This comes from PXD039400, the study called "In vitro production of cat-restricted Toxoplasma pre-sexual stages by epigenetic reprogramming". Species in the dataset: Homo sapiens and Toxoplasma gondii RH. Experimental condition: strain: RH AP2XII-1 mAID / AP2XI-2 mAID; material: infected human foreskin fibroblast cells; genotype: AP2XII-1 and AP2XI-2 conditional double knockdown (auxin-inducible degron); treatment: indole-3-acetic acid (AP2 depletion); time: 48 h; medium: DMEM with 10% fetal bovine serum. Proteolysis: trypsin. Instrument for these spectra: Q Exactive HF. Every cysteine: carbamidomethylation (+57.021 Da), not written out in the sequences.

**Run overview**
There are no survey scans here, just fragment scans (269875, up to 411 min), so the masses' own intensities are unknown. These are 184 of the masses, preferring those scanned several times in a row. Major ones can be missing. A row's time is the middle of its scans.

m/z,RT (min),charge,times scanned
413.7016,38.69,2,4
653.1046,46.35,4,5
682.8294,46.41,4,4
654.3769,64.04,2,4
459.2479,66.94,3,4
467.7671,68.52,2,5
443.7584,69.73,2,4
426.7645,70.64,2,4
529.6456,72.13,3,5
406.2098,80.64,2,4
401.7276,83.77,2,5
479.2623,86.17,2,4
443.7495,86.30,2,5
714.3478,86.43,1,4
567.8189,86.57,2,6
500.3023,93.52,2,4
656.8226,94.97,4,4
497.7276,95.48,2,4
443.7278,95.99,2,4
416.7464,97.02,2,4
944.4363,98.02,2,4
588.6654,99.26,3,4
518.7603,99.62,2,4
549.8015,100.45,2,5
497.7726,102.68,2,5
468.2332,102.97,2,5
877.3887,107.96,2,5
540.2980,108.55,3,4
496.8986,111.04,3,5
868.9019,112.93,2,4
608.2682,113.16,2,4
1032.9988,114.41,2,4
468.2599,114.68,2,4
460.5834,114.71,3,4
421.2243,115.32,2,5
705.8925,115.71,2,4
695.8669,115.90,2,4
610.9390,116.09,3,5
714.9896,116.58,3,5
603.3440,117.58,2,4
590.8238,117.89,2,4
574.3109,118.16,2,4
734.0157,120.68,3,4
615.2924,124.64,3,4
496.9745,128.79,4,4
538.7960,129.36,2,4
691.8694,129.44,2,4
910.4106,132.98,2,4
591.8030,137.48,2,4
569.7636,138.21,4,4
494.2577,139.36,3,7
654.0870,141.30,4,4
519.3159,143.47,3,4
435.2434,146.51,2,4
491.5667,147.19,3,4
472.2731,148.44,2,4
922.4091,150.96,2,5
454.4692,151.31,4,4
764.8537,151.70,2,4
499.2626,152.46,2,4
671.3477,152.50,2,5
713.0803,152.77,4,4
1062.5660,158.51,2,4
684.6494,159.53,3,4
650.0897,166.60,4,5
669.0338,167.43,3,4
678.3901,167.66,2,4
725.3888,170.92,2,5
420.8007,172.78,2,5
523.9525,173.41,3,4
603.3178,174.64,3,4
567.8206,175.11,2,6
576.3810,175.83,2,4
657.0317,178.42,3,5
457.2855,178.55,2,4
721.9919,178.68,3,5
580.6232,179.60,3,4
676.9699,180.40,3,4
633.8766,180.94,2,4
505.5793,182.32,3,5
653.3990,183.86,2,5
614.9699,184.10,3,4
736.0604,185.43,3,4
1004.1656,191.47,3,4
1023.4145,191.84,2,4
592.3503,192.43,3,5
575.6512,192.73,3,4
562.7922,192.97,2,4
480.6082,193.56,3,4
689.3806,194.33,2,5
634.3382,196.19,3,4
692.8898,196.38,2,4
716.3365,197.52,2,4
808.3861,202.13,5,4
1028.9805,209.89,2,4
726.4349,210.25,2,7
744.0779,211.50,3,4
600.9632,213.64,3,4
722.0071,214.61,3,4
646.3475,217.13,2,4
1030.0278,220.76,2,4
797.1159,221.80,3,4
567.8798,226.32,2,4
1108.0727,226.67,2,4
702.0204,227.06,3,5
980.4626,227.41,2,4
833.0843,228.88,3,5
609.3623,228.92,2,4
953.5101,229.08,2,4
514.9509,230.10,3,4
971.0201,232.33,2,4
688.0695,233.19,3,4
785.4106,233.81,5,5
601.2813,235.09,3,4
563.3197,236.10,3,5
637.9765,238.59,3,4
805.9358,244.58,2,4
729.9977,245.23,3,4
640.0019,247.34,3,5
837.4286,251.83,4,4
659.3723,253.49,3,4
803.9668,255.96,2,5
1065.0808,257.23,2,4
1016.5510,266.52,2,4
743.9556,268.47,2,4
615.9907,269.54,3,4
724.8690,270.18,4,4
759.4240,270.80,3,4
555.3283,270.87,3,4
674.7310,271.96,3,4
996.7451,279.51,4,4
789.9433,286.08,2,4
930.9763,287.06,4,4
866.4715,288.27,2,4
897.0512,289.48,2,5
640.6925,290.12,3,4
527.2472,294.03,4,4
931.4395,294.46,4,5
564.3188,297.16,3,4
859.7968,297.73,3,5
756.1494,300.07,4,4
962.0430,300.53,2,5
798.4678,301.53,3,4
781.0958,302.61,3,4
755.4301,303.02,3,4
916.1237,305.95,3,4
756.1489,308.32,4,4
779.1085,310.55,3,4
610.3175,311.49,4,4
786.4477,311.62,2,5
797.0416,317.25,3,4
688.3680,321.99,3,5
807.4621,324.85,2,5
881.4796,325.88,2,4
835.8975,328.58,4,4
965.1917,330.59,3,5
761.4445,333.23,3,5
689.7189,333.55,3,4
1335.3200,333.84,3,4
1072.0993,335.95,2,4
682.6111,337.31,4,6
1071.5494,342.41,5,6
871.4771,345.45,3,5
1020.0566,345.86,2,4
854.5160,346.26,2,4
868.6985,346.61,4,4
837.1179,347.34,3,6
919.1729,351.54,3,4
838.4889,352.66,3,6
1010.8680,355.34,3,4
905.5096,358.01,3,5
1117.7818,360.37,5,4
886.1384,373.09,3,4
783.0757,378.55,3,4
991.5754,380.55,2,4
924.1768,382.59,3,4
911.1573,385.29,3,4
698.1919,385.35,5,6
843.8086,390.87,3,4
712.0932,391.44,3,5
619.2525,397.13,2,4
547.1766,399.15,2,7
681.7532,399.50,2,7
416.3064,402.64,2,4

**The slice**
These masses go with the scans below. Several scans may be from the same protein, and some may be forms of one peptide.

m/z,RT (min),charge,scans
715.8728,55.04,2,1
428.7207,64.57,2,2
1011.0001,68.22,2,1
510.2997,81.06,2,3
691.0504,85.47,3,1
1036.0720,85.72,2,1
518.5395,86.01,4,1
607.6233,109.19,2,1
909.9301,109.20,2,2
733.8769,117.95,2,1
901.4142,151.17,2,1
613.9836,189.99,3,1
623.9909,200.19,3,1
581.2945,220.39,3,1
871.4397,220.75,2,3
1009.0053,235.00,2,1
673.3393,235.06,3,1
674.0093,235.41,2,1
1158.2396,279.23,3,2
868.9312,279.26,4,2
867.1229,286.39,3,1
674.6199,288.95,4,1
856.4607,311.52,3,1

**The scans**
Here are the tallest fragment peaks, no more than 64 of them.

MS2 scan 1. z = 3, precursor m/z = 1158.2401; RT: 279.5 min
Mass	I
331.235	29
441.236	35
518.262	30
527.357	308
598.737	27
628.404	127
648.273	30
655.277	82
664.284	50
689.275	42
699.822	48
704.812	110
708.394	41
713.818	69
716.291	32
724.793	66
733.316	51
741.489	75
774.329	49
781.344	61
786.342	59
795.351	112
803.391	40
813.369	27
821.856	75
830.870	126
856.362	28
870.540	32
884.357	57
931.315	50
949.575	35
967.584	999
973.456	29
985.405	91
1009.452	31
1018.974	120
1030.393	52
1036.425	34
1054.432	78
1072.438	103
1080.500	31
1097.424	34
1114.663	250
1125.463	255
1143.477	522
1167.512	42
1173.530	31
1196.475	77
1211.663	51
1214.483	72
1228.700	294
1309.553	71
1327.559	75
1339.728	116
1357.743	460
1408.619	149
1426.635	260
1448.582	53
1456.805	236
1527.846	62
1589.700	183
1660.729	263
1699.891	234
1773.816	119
Explained peaks: y3 +AIK (331.235), y5 +PV (527.357), y6 +T (628.404), y7 +L (741.489), y9 +PE (967.584), y10 +F (1114.663), y11 +N (1228.700), y12 +E (1357.743), y13 +V (1456.805), y14 +A (1527.846), y16 +GD (1699.891), b8 (884.357), b9 +T (985.405), b10 +S (1072.438), b11 +A (1143.477), b13 +PS (1327.559), b13++ (664.284), b14 +V (1426.635), b14++ (713.818), b15 +Y (1589.700), b15++ (795.351), b16 +A (1660.729), b16++ (830.870), b17 +I (1773.816), y9-H2O (949.575), y11-NH3 (1211.663), y12-H2O (1339.728), b10-H2O (1054.432), b11-H2O (1125.463), b13-H2O (1309.553), b13-H2O++ (655.277), b14-H2O (1408.619), b14-H2O++ (704.812), b15-H2O++ (786.342), b16-H2O++ (821.856), a8 (856.362), internal PELT (441.236), internal PSVYA (518.262)
Candidate peptides: {"IVCDGDSHTSAPSVYAIGDAVENFPELTPVAIK": "99%"}
Source protein: Thioredoxin reductase (BN1205_093780, B6KA42, Toxoplasma gondii)

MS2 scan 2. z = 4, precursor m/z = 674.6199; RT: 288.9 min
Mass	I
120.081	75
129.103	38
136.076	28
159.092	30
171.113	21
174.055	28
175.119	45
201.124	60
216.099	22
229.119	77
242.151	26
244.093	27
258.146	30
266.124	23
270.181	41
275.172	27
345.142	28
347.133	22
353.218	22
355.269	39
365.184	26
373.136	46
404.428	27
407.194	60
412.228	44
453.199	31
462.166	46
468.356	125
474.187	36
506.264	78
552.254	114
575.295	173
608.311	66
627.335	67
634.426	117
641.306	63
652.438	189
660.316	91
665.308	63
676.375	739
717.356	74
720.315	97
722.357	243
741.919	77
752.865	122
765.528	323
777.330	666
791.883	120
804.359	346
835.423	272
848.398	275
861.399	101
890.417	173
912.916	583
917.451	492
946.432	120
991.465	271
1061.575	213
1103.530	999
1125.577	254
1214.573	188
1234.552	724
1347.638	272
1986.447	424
Explained peaks: y2 +QK (275.172), y3 +H (412.228), y4 +Y (575.295), y6 +ND (804.359), y7 +L (917.451), y8 +W (1103.530), b3 +KLI (355.269), b4 +L (468.356), b6 +PS (652.438), b7 +L (765.528), y1-H2O (129.103), y2-NH3 (258.146), y9-NH3 (1214.573), b6-H2O (634.426), internal TNE (345.142), internal NEE (373.136), internal TNEE (474.187), imm Y (136.076), imm W (159.092)
Candidate peptides: {"KLILPSLLTNEEIQWLNDYHQK": "90%"}
Source protein: Creatinase domain-containing protein (TGVEG_261600, V4ZDK2, Toxoplasma gondii)

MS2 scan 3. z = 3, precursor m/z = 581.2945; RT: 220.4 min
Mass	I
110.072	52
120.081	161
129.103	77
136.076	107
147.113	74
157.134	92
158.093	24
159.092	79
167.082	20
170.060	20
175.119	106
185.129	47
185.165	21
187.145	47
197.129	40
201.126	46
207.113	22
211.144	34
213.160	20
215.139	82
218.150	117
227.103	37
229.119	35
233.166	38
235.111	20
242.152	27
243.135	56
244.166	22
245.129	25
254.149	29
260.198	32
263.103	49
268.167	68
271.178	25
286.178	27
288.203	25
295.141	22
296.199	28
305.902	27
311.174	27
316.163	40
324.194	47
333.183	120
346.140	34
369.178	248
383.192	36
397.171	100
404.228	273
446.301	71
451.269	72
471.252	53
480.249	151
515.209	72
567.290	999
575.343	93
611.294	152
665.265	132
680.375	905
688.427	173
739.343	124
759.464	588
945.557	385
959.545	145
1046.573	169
Explained peaks: y1 +R (175.119), y4 +ATG (404.228), y5 +Y (567.290), y6 +L (680.375), b2 +EL (243.135), y1-NH3 (158.093), y3-NH3 (316.163), b3-H2O (324.194), a2 (215.139), internal LV-CO (185.165), internal TV (201.126), internal YA-CO (207.113), internal LV (213.160), internal VE (229.119), internal YA (235.111), internal FD (263.103), imm F (120.081), imm Y (136.076)
Candidate peptides: {"ELVEEFDTVLYATGR": "99%"}
Source protein: Thioredoxin reductase (BN1205_093780, B6KA42, Toxoplasma gondii)
Another precursor seems to contribute: LTWALESVLK [z=2] - y1 (147.113), y2 (260.198), y4 (446.301), y5 (575.343), y6 (688.427), y7 (759.464)

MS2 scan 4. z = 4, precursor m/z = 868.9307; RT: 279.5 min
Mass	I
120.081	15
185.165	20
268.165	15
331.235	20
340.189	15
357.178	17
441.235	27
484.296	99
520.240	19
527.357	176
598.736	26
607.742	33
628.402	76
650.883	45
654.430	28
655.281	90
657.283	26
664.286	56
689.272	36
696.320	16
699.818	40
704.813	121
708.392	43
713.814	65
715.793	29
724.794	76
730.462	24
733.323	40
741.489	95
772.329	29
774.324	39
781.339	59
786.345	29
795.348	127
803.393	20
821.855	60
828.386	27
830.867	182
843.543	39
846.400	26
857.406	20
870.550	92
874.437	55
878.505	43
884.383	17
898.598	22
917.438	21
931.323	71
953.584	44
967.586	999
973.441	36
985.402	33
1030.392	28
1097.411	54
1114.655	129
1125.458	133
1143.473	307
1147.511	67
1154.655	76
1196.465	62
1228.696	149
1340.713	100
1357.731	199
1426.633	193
The same neutral mass as scan 1, at another charge and at about the same time. The peaks in common include scan 1's y3, y5, y6, y7, y9, y10, y11 and y12.
Explained peaks: y3 +AIK (331.235), y5 +PV (527.357), y6 +T (628.402), y7 +L (741.489), y9 +PE (967.586), y9++ (484.296), y10 +F (1114.655), y11 +N (1228.696), y12 +E (1357.731), b9 (985.402), b11 +SA (1143.473), b13++ +PS (664.286), b14 +V (1426.633), b14++ (713.814), b15++ +Y (795.348), b16++ +A (830.867), b19++ +IGD (973.441), y12-NH3 (1340.713), b11-H2O (1125.458), b13-H2O++ (655.281), b14-H2O++ (704.813), b15-H2O++ (786.345), b16-H2O++ (821.855), a2 (185.165), internal PVA (268.165), internal PEL (340.189), internal TSAP (357.178), internal PELT (441.235), imm F (120.081)
Candidate peptides: {"IVCDGDSHTSAPSVYAIGDAVENFPELTPVAIK": "90%"}
Source protein: Thioredoxin reductase (BN1205_093780, B6KA42, Toxoplasma gondii)

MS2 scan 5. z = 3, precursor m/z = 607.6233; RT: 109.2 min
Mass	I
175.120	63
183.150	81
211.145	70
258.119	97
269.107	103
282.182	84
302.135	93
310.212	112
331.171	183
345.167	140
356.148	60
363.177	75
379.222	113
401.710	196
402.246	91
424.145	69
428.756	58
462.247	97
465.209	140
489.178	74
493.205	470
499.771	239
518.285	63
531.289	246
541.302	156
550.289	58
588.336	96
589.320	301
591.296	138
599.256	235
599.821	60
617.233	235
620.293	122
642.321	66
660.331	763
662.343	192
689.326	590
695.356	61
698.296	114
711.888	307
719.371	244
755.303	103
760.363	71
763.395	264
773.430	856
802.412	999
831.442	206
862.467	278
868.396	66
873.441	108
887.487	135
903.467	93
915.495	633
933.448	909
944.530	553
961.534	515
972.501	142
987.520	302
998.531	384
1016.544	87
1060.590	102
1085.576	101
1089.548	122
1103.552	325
Explained peaks: y1 +R (175.120), y4 +AGV (402.246), y5 +E (531.289), y6 +E (660.331), y8 +CL (933.448), y10 +GL (1103.552), b4 (489.178), b5 +Q (617.233), y6-H2O (642.321), b6-H2O (698.296), b8-H2O (868.396)
Candidate peptides: {"QCAEQVGLCLEEAGVR as its M+2 isotope": "99%"}
Source protein: Thioredoxin reductase (BN1205_093780, B6KA42, Toxoplasma gondii)

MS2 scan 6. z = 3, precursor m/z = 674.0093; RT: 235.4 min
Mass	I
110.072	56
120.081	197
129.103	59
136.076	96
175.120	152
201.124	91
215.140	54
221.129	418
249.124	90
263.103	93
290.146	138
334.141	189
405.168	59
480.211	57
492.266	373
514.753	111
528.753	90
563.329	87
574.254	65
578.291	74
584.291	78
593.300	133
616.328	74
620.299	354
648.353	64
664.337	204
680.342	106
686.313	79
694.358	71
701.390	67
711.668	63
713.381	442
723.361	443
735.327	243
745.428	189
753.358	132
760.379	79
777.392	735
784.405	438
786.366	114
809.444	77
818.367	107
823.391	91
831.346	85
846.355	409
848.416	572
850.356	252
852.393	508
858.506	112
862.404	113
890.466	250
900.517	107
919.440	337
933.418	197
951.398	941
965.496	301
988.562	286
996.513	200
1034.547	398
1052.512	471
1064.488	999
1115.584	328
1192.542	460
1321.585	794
Explained peaks: y1 +R (175.120), y5 (563.329), y6 +C (723.361), y8 +LE (965.496), b2 +TL (215.140), b8 (852.393), b10 +IS (1052.512), b6-H2O (584.291), imm F (120.081), imm Y (136.076)
Candidate peptides: {"TLCVGASYISLECAGFLR as its M+3 isotope": "85%", "anything else": "15%"}
Source protein: Thioredoxin reductase (BN1205_093780, B6KA42, Toxoplasma gondii)

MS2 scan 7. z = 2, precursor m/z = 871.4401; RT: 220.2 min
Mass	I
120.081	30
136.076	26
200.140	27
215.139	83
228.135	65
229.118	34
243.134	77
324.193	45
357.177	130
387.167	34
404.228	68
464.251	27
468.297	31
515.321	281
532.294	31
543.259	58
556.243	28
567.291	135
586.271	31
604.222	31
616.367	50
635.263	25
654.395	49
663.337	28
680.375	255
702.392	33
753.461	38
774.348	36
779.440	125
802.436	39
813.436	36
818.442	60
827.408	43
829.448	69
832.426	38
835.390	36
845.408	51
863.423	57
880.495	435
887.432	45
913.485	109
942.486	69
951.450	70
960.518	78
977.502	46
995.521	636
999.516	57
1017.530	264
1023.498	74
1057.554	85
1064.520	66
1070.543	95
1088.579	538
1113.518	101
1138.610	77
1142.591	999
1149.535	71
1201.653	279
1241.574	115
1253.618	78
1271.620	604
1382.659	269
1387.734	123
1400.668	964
Same neutral mass as scan 3, at another charge and at about the same time. Recurring here: scan 3's b2, y4, y5 and y6.
Explained peaks: y4 (404.228), y5 +Y (567.291), y6 +L (680.375), y7 +V (779.440), y8 +T (880.495), y9 +D (995.521), y10 +F (1142.591), y11 +E (1271.620), y12 +E (1400.668), b2 +EL (243.134), y6-NH3 (663.337), y9-H2O (977.502), y11-H2O (1253.618), y12-H2O (1382.659), b3-H2O (324.193), a2 (215.139), internal VE (229.118), imm F (120.081), imm Y (136.076)
Candidate peptides: {"ELVEEFDTVLYATGR": "99%"}
Source protein: Thioredoxin reductase (BN1205_093780, B6KA42, Toxoplasma gondii)

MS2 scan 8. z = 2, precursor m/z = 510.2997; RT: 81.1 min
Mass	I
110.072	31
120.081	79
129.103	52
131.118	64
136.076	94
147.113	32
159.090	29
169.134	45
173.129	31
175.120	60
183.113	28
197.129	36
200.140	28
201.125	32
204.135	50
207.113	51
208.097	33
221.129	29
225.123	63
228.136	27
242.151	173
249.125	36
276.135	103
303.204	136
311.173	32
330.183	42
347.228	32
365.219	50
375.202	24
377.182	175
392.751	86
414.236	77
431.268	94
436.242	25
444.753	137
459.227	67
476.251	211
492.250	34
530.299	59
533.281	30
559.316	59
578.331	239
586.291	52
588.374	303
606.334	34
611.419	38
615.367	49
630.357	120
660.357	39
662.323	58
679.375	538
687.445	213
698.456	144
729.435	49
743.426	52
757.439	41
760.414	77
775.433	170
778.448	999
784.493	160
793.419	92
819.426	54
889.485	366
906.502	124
Explained peaks: y1 +K (147.113), y2 +G (204.135), y3 +V (303.204), y5 +FQ (578.331), y6 +T (679.375), y7 +V (778.448), y8 +Q (906.502), b2 +IQ (242.151), y1-H2O (129.103), y4-NH3 (414.236), y8-NH3 (889.485), y8-H2O++ (444.753), b2-NH3 (225.123), internal VT-CO (173.129), internal VT-H2O (183.113), internal QV-CO (200.140), internal VT (201.125), internal TF-CO (221.129), internal QV (228.136), internal TF (249.125), internal FQ (276.135), internal FQV (375.202), internal TFQ (377.182), internal QVTF (476.251), imm F (120.081)
Candidate peptides: {"IQVTFQVGK": "99%"}
Source protein: Thioredoxin reductase (BN1205_093780, B6KA42, Toxoplasma gondii)

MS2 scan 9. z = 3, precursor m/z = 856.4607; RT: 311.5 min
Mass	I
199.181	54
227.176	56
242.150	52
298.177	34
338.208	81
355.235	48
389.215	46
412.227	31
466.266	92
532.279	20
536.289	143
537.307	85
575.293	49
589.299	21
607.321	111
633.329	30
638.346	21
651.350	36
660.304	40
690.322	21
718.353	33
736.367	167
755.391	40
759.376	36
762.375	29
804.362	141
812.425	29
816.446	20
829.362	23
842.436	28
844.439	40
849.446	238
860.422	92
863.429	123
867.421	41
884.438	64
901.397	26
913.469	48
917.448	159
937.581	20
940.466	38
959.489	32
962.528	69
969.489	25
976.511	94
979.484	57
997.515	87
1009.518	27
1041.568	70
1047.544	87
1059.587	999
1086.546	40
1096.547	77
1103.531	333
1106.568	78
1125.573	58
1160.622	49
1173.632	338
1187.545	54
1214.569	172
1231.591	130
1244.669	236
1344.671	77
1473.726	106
Compared with scan 2, the neutral mass is about 128.09 Da lighter. The peaks in common include that scan's y3, y4, y6, y7 and y8. Shifted by that mass: that scan's b3 to 227.176 (b2 here).
Explained peaks: y3 +HQK (412.227), y4 +Y (575.293), y5 +D (690.322), y6 +N (804.362), y7 +L (917.448), y8 +W (1103.531), y9 +Q (1231.591), y10 +I (1344.671), y11 +E (1473.726), b2 +LI (227.176), y9-NH3 (1214.569), a2 (199.181), internal LPS (298.177)
Candidate peptides: {"LILPSLLTNEEIQWLNDYHQK": "99%"}
Source protein: Creatinase domain-containing protein (TGVEG_261600, V4ZDK2, Toxoplasma gondii)

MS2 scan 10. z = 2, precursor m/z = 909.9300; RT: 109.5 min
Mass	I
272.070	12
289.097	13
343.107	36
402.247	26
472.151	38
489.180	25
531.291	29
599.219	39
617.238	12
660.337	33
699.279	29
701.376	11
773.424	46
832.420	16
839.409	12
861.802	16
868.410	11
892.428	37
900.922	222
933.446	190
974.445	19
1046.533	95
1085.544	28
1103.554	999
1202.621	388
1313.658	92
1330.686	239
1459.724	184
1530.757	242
Explained peaks: y4 (402.247), y5 +E (531.291), y6 +E (660.337), y7 +L (773.424), y8 +C (933.446), y9 +L (1046.533), y10 +G (1103.554), y11 +V (1202.621), y12 +Q (1330.686), y13 +E (1459.724), y14 +A (1530.757), b2 +QC (289.097), b4 +AE (489.180), b5 +Q (617.238), y10-H2O (1085.544), y12-NH3 (1313.658), b2-NH3 (272.070), b3-NH3 (343.107), b4-NH3 (472.151), b5-H2O (599.219), b6-NH3 (699.279), b8-H2O (868.410), precursor-H2O++ (900.922)
Candidate peptides: {"QCAEQVGLCLEEAGVR": "99%"}
Source protein: Thioredoxin reductase (BN1205_093780, B6KA42, Toxoplasma gondii)

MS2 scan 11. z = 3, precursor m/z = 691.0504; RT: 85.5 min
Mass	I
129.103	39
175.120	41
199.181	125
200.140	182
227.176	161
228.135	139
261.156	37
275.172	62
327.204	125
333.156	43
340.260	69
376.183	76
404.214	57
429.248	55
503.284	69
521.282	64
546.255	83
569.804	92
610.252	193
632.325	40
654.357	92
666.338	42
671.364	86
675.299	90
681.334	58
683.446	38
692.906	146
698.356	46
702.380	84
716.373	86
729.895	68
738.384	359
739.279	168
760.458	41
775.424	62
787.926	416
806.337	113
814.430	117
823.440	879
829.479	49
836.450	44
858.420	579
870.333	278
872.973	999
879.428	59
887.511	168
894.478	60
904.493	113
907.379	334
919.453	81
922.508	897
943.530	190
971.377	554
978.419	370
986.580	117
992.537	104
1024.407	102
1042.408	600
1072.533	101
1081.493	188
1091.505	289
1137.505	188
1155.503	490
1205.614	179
Explained peaks: y3 +GAK (275.172), y4 +E (404.214), y5 +V (503.284), y6 +E (632.325), y8 +PE (858.420), y11 +PHI (1205.614), y14++ +GGR (738.384), y15++ +V (787.926), y16++ +A (823.440), y17++ +V (872.973), y18++ +V (922.508), b2 +NI (228.135), b3 +V (327.204), y1-H2O (129.103), y16-H2O++ (814.430), a2 (200.140)
Candidate peptides: {"NIVVAVGGRPHIPEEVEGAK": "99%"}
Source protein: Thioredoxin reductase (BN1205_093780, B6KA42, Toxoplasma gondii)

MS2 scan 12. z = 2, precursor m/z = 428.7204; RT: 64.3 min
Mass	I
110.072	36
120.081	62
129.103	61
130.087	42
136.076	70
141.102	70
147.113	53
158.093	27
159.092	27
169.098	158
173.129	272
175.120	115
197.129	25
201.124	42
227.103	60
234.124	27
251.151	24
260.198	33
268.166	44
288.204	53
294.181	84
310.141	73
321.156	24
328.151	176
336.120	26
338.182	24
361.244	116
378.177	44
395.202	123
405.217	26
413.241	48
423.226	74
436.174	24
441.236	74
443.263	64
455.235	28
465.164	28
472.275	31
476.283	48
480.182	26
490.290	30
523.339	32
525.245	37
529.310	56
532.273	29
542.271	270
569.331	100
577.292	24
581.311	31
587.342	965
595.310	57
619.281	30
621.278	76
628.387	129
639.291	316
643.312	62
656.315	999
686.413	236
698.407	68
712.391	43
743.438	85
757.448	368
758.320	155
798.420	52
Explained peaks: y1 +R (175.120), y2 +Y (338.182), y3 +G (395.202), y4 +F (542.271), y5 +N (656.315), b2 +SL (201.124), y1-NH3 (158.093), y2-NH3 (321.156), y3-NH3 (378.177), y4-NH3 (525.245), y5-NH3 (639.291), a2 (173.129), imm F (120.081), imm Y (136.076)
Candidate peptides: {"SLNFGYR": "98%"}
Source protein: Thioredoxin reductase (BN1205_093780, B6KA42, Toxoplasma gondii)

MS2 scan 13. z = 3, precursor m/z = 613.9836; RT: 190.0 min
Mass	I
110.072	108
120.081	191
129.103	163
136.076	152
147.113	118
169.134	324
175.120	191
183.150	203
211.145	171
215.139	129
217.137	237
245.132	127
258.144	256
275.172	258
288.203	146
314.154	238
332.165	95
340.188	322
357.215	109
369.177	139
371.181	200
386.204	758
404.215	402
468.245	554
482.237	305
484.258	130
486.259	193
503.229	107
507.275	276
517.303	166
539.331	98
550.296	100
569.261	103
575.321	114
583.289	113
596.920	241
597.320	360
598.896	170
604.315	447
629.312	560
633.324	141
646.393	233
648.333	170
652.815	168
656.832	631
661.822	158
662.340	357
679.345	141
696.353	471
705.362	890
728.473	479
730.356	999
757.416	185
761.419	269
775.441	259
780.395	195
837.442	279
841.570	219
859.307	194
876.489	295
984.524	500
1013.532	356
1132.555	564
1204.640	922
Explained peaks: y1 +K (147.113), y4 +WLE (575.321), y6 +LS (775.441), y7 +T (876.489), y8 +H (1013.532), y8++ (507.275), y11++ +SPD (656.832), y12++ +P (705.362), b2 +LM (245.132), b3 +S (332.165), b12++ (633.324), y1-H2O (129.103), y2-H2O (258.144), y6-H2O (757.416), y10-H2O++ (604.315), y12-H2O++ (696.353), b3-H2O (314.154), a2 (217.137), imm H (110.072)
Candidate peptides: {"LMSVPSPDHTLSWLEK": "99%"}
Source protein: Creatinase domain-containing protein (TGVEG_261600, V4ZDK2, Toxoplasma gondii)

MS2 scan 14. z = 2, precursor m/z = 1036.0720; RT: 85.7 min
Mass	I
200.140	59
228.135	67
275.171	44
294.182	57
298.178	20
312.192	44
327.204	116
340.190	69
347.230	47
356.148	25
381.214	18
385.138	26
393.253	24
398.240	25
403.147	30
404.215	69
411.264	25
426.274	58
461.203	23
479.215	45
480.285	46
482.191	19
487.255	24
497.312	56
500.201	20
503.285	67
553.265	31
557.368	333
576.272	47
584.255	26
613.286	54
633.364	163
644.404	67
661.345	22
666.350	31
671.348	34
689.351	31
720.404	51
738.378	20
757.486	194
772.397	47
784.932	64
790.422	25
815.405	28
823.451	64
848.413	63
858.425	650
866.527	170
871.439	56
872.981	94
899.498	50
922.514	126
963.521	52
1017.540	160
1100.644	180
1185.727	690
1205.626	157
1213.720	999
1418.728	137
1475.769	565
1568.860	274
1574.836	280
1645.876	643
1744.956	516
Same neutral mass as scan 11, in a different charge state and at about the same time. Shared peaks include that scan's y4, y5, y8, y11, y14++, y16++, y17++ and y18++.
Explained peaks: y3 +GAK (275.171), y4 +E (404.215), y5 +V (503.285), y8 +PEE (858.425), y11 +PHI (1205.626), y13 +GR (1418.728), y14 +G (1475.769), y14++ (738.378), y15 +V (1574.836), y16 +A (1645.876), y16++ (823.451), y17 +V (1744.956), y17++ (872.981), y18++ +V (922.514), b2 +NI (228.135), b3 +V (327.204), b4 +V (426.274), b5 +A (497.312), b9 (866.527), b11 +PH (1100.644), b12 +I (1213.720), b14++ +PE (720.404), b15 +E (1568.860), b15++ (784.932), b5-NH3 (480.285), a2 (200.140), a12 (1185.727), internal IPE (340.190), internal PEE (356.148), internal PEEVE (584.255)
Candidate peptides: {"NIVVAVGGRPHIPEEVEGAK": "99%"}
Source protein: Thioredoxin reductase (BN1205_093780, B6KA42, Toxoplasma gondii)

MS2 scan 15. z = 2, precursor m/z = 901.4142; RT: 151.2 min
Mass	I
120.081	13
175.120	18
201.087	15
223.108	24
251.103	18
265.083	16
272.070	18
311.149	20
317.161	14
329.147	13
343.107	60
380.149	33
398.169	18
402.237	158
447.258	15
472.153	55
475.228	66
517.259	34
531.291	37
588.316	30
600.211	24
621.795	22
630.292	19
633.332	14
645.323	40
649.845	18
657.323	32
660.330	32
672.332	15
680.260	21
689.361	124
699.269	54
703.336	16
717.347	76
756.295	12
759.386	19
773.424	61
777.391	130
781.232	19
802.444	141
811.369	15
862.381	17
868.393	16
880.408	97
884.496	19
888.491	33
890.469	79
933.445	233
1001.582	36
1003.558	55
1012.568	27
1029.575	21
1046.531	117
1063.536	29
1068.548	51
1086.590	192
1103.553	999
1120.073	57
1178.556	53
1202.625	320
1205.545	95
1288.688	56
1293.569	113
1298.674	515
Compared with scan 10, this peptide measures about 17.03 Da lighter. The peaks in common include that scan's y5, y6, y7, y8, y9, y10 and y11. Moved by the same mass: scan 10's b2 to 272.070, b4 to 472.153, b5 to 600.211.
Explained peaks: y1 +R (175.120), y5 (531.291), y6 +E (660.330), y7 +L (773.424), y8 +C (933.445), y9 +L (1046.531), y10 +G (1103.553), y11 +V (1202.625), b2 +[Gln->pyro-Glu]-QC (272.070), b3 +A (343.107), b4 +E (472.153), b5 +Q (600.211), b6 +V (699.269), b7 +G (756.295), y12-NH3++ (657.323), internal AE (201.087), internal AEQ (329.147)
Candidate peptides: {"[Gln->pyro-Glu]-QCAEQVGLCLEEAGVR": "99%"}
Source protein: Thioredoxin reductase (BN1205_093780, B6KA42, Toxoplasma gondii)
Another precursor seems to contribute: GGTFFSYYYAEDPASK [z=2] - y4 (402.237), y5 (517.259), y7 (717.347), y8 (880.408), y11 (1293.569)

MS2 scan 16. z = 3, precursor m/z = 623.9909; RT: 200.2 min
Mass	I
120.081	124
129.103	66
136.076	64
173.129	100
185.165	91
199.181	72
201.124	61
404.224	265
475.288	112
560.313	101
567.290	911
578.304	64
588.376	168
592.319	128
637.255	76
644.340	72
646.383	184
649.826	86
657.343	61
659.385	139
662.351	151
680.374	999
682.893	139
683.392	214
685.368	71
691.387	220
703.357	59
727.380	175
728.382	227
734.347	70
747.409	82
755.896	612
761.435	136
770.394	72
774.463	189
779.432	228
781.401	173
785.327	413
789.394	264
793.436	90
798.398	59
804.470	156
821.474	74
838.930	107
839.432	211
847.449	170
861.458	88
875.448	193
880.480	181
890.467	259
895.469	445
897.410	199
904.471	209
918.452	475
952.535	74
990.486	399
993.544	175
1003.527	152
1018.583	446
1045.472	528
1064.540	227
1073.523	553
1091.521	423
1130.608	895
Relative to scan 7, this peptide measures about 128.09 Da heavier. The peaks in common include scan 7's y4, y5, y6, y7 and y8.
Explained peaks: y4 (404.224), y5 +Y (567.290), y6 +L (680.374), y7 +V (779.432), y8 +T (880.480), b6 (728.382), b7 +F (875.448), b8 +D (990.486), b9 +T (1091.521), y6-H2O (662.351), y7-H2O (761.435), y14-NH3++ (798.398), b9-H2O (1073.523), b15-H2O++ (839.432), a7 (847.449), imm F (120.081), imm Y (136.076)
Candidate peptides: {"KELVEEFDTVLYATGR": "90%"}
Source protein: Thioredoxin reductase (BN1205_093780, B6KA42, Toxoplasma gondii)

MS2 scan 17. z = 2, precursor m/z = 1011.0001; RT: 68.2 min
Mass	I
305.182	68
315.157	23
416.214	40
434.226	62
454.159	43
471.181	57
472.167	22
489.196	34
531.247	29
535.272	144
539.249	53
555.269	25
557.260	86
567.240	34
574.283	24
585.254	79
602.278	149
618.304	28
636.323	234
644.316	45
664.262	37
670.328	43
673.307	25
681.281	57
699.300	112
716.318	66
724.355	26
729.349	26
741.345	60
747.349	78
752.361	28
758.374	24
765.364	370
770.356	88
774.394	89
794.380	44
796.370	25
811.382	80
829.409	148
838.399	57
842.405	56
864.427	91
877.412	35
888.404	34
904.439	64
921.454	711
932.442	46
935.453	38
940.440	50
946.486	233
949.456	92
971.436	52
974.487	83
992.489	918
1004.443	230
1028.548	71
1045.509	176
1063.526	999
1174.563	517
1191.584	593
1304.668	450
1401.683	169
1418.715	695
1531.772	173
Explained peaks: y3 +TGK (305.182), y4 +E (434.226), y5 +T (535.272), y6 +T (636.323), y7 +E (765.364), y8 +V (864.427), y9 +G (921.454), y10 +A (992.489), y11 +A (1063.526), y12 +Q (1191.584), y13 +L (1304.668), y14 +N (1418.715), b5 (489.196), b6 +L (602.278), b7 +N (716.318), b8 +L (829.409), y4-H2O (416.214), y6-H2O (618.304), y7-H2O (747.349), y10-H2O (974.487), y11-H2O (1045.509), y12-NH3 (1174.563), y14-NH3 (1401.683), b5-H2O (471.181), b5-NH3 (472.167), b6-NH3 (585.254), b7-NH3 (699.300), b9-NH3 (940.440), a6 (574.283)
Candidate peptides: {"ADTSNLNLQAAGVETTETGK as its M+1 isotope": "99%"}
Source protein: Thioredoxin reductase (BN1205_093780, B6KA42, Toxoplasma gondii)

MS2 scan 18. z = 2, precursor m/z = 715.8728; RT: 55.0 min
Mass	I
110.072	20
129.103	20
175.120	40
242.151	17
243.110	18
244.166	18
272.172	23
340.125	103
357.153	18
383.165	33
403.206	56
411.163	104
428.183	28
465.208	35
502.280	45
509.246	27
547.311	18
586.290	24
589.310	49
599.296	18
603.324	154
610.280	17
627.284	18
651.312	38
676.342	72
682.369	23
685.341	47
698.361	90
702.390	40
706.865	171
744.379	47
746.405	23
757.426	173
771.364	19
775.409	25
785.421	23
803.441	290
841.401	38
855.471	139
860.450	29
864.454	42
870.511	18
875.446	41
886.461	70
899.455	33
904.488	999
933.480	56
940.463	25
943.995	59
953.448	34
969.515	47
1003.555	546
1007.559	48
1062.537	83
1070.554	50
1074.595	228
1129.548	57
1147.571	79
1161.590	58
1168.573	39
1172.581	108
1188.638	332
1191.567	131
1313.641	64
Explained peaks: y1 +R (175.120), y4 +GGN (403.206), y5 +V (502.280), y6 +T (603.324), y8 +SI (803.441), y9 +T (904.488), y10 +V (1003.555), y11 +A (1074.595), y12 +N (1188.638), b2 +QN (243.110), b3 +N (357.153), b3-NH3 (340.125), b4-NH3 (411.163), b5-H2O (509.246), precursor-H2O++ (706.865)
Candidate peptides: {"QNNAVTSITVGGNR": "99%"}
Source protein: Creatinase domain-containing protein (TGVEG_261600, V4ZDK2, Toxoplasma gondii)

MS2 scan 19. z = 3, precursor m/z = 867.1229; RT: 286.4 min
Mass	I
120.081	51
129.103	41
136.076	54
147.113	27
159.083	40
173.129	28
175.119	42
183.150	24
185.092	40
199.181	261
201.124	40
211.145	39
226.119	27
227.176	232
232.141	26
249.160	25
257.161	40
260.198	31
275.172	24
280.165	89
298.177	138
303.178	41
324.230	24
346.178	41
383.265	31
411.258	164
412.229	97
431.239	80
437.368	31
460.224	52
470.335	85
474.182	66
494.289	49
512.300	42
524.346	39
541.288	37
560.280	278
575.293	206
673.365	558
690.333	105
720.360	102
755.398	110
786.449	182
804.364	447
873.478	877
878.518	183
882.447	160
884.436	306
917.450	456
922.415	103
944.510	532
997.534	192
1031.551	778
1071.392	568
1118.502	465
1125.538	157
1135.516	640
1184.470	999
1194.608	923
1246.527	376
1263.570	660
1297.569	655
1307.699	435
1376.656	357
Against scan 9, the neutral mass is about 31.99 Da heavier. Recurring here: scan 9's b2, y3, y4, y6 and y7. Shifted by that mass: scan 9's y8 to 1135.516, y9 to 1263.570, y10 to 1376.656.
Explained peaks: y1 +K (147.113), y2 +Q (275.172), y3 +H (412.229), y4 +Y (575.293), y6 +ND (804.364), y7 +L (917.450), y8 +W[Dioxidation] (1135.516), y9 +Q (1263.570), y10 +I (1376.656), b2 +LI (227.176), b5 +LPS (524.346), y1-H2O (129.103), y2-H2O (257.161), y8-NH3 (1118.502), a2 (199.181), internal LPS-H2O (280.165), internal LPS (298.177), internal ILP (324.230), internal ILPS (411.258), internal TNEE (474.182), imm Y (136.076)
Candidate peptides: {"LILPSLLTNEEIQW[Dioxidation]LNDYHQK": "90%"}
Source protein: Creatinase domain-containing protein (TGVEG_261600, V4ZDK2, Toxoplasma gondii)

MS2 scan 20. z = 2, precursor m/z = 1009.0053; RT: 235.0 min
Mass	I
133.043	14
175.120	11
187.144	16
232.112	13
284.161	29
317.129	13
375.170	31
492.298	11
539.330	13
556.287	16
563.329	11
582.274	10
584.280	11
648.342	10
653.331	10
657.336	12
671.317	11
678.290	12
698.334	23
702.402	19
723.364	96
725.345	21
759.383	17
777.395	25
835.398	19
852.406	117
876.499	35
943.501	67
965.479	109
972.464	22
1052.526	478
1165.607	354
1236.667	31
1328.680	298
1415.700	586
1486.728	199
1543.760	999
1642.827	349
Explained peaks: y1 +R (175.120), y4 +GFL (492.298), y5 +A (563.329), y6 +C (723.364), y11 (1328.680), y12 +S (1415.700), y13 +A (1486.728), y14 +G (1543.760), y15 +V (1642.827), b3 +TLC (375.170), b8 (852.406), b9 +I (965.479), b10 +S (1052.526), b11 +L (1165.607), b6-H2O (584.280), b7-H2O (671.317), a2 (187.144), internal CVG (317.129), imm C(cam) (133.043)
Candidate peptides: {"TLCVGASYISLECAGFLR": "99%"}
Source protein: Thioredoxin reductase (BN1205_093780, B6KA42, Toxoplasma gondii)

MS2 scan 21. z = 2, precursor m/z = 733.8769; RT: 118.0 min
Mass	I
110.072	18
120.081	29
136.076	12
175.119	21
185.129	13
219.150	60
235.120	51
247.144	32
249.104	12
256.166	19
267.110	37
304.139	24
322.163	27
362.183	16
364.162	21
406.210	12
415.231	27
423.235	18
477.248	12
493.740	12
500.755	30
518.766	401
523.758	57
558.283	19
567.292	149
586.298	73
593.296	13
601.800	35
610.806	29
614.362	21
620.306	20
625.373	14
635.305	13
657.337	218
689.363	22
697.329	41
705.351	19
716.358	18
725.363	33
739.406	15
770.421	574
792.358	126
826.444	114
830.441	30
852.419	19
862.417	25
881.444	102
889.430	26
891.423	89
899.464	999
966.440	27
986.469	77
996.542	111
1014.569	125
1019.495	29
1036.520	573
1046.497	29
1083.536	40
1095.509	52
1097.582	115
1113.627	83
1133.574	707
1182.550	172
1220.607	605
Explained peaks: y1 +R (175.119), y3 +TF (423.235), y4 +Y (586.298), y5 +A (657.337), y6 +L (770.421), y7 +E (899.464), y8 +H (1036.520), y8++ (518.766), y9 +P (1133.574), y9++ (567.292), y10 +S (1220.607), y10++ (610.806), b2 +FV (247.144), b6 (697.329), b8 +LA (881.444), y3-NH3 (406.210), y8-NH3 (1019.495), y9-H2O++ (558.283), y10-H2O++ (601.800), a2 (219.150), precursor-NH3++ (725.363), internal LA (185.129), internal PH (235.120), internal HE (267.110), internal PHE (364.162), internal PHEL (477.248), imm H (110.072), imm F (120.081), imm Y (136.076)
Candidate peptides: {"FVSPHELAYTFR": "99%"}
Source protein: Thioredoxin reductase (BN1205_093780, B6KA42, Toxoplasma gondii)

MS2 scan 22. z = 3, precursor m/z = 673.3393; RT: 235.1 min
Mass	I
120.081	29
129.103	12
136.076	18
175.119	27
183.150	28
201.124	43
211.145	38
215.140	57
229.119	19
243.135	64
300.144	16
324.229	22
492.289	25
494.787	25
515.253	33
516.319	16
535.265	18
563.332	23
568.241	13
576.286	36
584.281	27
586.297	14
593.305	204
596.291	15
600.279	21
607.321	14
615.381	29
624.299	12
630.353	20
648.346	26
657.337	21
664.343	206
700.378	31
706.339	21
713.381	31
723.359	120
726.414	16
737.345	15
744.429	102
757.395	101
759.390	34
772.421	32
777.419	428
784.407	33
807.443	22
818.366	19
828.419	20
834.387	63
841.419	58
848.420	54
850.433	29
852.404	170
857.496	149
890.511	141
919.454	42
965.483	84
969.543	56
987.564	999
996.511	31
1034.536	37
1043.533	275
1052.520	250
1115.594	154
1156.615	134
Explained peaks: y1 +R (175.119), y4 +GFL (492.289), y5 +A (563.332), y6 +C (723.359), b2 +TL (215.140), b8 (852.404), b9 +I (965.483), b10 +S (1052.520), y6-NH3 (706.339), b6-H2O (584.281), b8-H2O (834.387), imm F (120.081), imm Y (136.076)
Candidate peptides: {"TLCVGASYISLECAGFLR as its M+1 isotope": "90%"}
Source protein: Thioredoxin reductase (BN1205_093780, B6KA42, Toxoplasma gondii)

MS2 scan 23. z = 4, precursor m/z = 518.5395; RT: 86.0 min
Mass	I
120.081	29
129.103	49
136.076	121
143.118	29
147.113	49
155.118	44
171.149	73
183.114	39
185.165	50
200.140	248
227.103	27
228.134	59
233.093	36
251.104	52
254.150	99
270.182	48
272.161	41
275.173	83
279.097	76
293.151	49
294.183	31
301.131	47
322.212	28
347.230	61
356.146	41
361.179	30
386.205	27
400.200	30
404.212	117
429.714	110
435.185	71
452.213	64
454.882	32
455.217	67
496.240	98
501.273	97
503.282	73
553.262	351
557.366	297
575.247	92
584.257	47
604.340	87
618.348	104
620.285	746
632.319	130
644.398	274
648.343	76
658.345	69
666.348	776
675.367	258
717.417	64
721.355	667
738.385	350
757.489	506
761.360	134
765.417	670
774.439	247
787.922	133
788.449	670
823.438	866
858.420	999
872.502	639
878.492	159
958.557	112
The same neutral mass as scan 11, at another charge. Shared peaks include scan 11's y3, y4, y5, y6, y8, y14++, y15++ and y16++.
Explained peaks: y1 +K (147.113), y3 +GA (275.173), y4 +E (404.212), y5 +V (503.282), y6 +E (632.319), y7 +E (761.360), y8 +P (858.420), y8++ (429.714), y14++ (738.385), y15++ +V (787.922), y16++ +A (823.438), b2 +NI (228.134), y1-H2O (129.103), y4-H2O (386.205), a2 (200.140), internal VVA (270.182), internal PEE (356.146), internal PEEV (455.217), internal PEEVE (584.257)
Candidate peptides: {"NIVVAVGGRPHIPEEVEGAK": "99%"}
Source protein: Thioredoxin reductase (BN1205_093780, B6KA42, Toxoplasma gondii)

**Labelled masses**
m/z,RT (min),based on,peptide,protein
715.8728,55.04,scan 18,QNNAVTSITVGGNR,Creatinase domain-containing protein (V4ZDK2)
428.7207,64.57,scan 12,SLNFGYR,Thioredoxin reductase (B6KA42)
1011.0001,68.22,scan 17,ADTSNLNLQAAGVETTETGK as its M+1 isotope,Thioredoxin reductase (B6KA42)
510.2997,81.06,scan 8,IQVTFQVGK,Thioredoxin reductase (B6KA42)
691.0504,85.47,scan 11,NIVVAVGGRPHIPEEVEGAK,Thioredoxin reductase (B6KA42)
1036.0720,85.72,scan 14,NIVVAVGGRPHIPEEVEGAK,Thioredoxin reductase (B6KA42)
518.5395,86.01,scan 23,NIVVAVGGRPHIPEEVEGAK,Thioredoxin reductase (B6KA42)
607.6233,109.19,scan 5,QCAEQVGLCLEEAGVR as its M+2 isotope,Thioredoxin reductase (B6KA42)
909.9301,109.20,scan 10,QCAEQVGLCLEEAGVR,Thioredoxin reductase (B6KA42)
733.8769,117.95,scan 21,FVSPHELAYTFR,Thioredoxin reductase (B6KA42)
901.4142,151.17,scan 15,[Gln->pyro-Glu]-QCAEQVGLCLEEAGVR,Thioredoxin reductase (B6KA42)
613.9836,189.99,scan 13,LMSVPSPDHTLSWLEK,Creatinase domain-containing protein (V4ZDK2)
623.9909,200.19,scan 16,KELVEEFDTVLYATGR,Thioredoxin reductase (B6KA42)
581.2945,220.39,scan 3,ELVEEFDTVLYATGR,Thioredoxin reductase (B6KA42)
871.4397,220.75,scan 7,ELVEEFDTVLYATGR,Thioredoxin reductase (B6KA42)
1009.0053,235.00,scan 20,TLCVGASYISLECAGFLR,Thioredoxin reductase (B6KA42)
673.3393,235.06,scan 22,TLCVGASYISLECAGFLR as its M+1 isotope,Thioredoxin reductase (B6KA42)
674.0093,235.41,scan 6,TLCVGASYISLECAGFLR as its M+3 isotope,Thioredoxin reductase (B6KA42)
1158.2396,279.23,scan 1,IVCDGDSHTSAPSVYAIGDAVENFPELTPVAIK,Thioredoxin reductase (B6KA42)
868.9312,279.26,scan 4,IVCDGDSHTSAPSVYAIGDAVENFPELTPVAIK,Thioredoxin reductase (B6KA42)
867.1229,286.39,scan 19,LILPSLLTNEEIQW[Dioxidation]LNDYHQK,Creatinase domain-containing protein (V4ZDK2)
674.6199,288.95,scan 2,KLILPSLLTNEEIQWLNDYHQK,Creatinase domain-containing protein (V4ZDK2)
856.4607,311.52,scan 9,LILPSLLTNEEIQWLNDYHQK,Creatinase domain-containing protein (V4ZDK2)

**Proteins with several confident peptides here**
- Scans 1, 3, 4, 5, 6, 7, 8, 10, 11, 12, 14, 15, 16, 17, 20, 21, 22 and 23: 10 peptides of Thioredoxin reductase (BN1205_093780, B6KA42, Toxoplasma gondii). These scans cover residues 259-265, 282-293, 303-322, 341-358, 379-394, 412-420, 423-438 and 440-492 of its 662 residues.
- Scans 2, 9, 13, 18 and 19: 4 peptides of Creatinase domain-containing protein (TGVEG_261600, V4ZDK2, Toxoplasma gondii). These scans cover residues 813-834 and 849-878 of its 886 residues.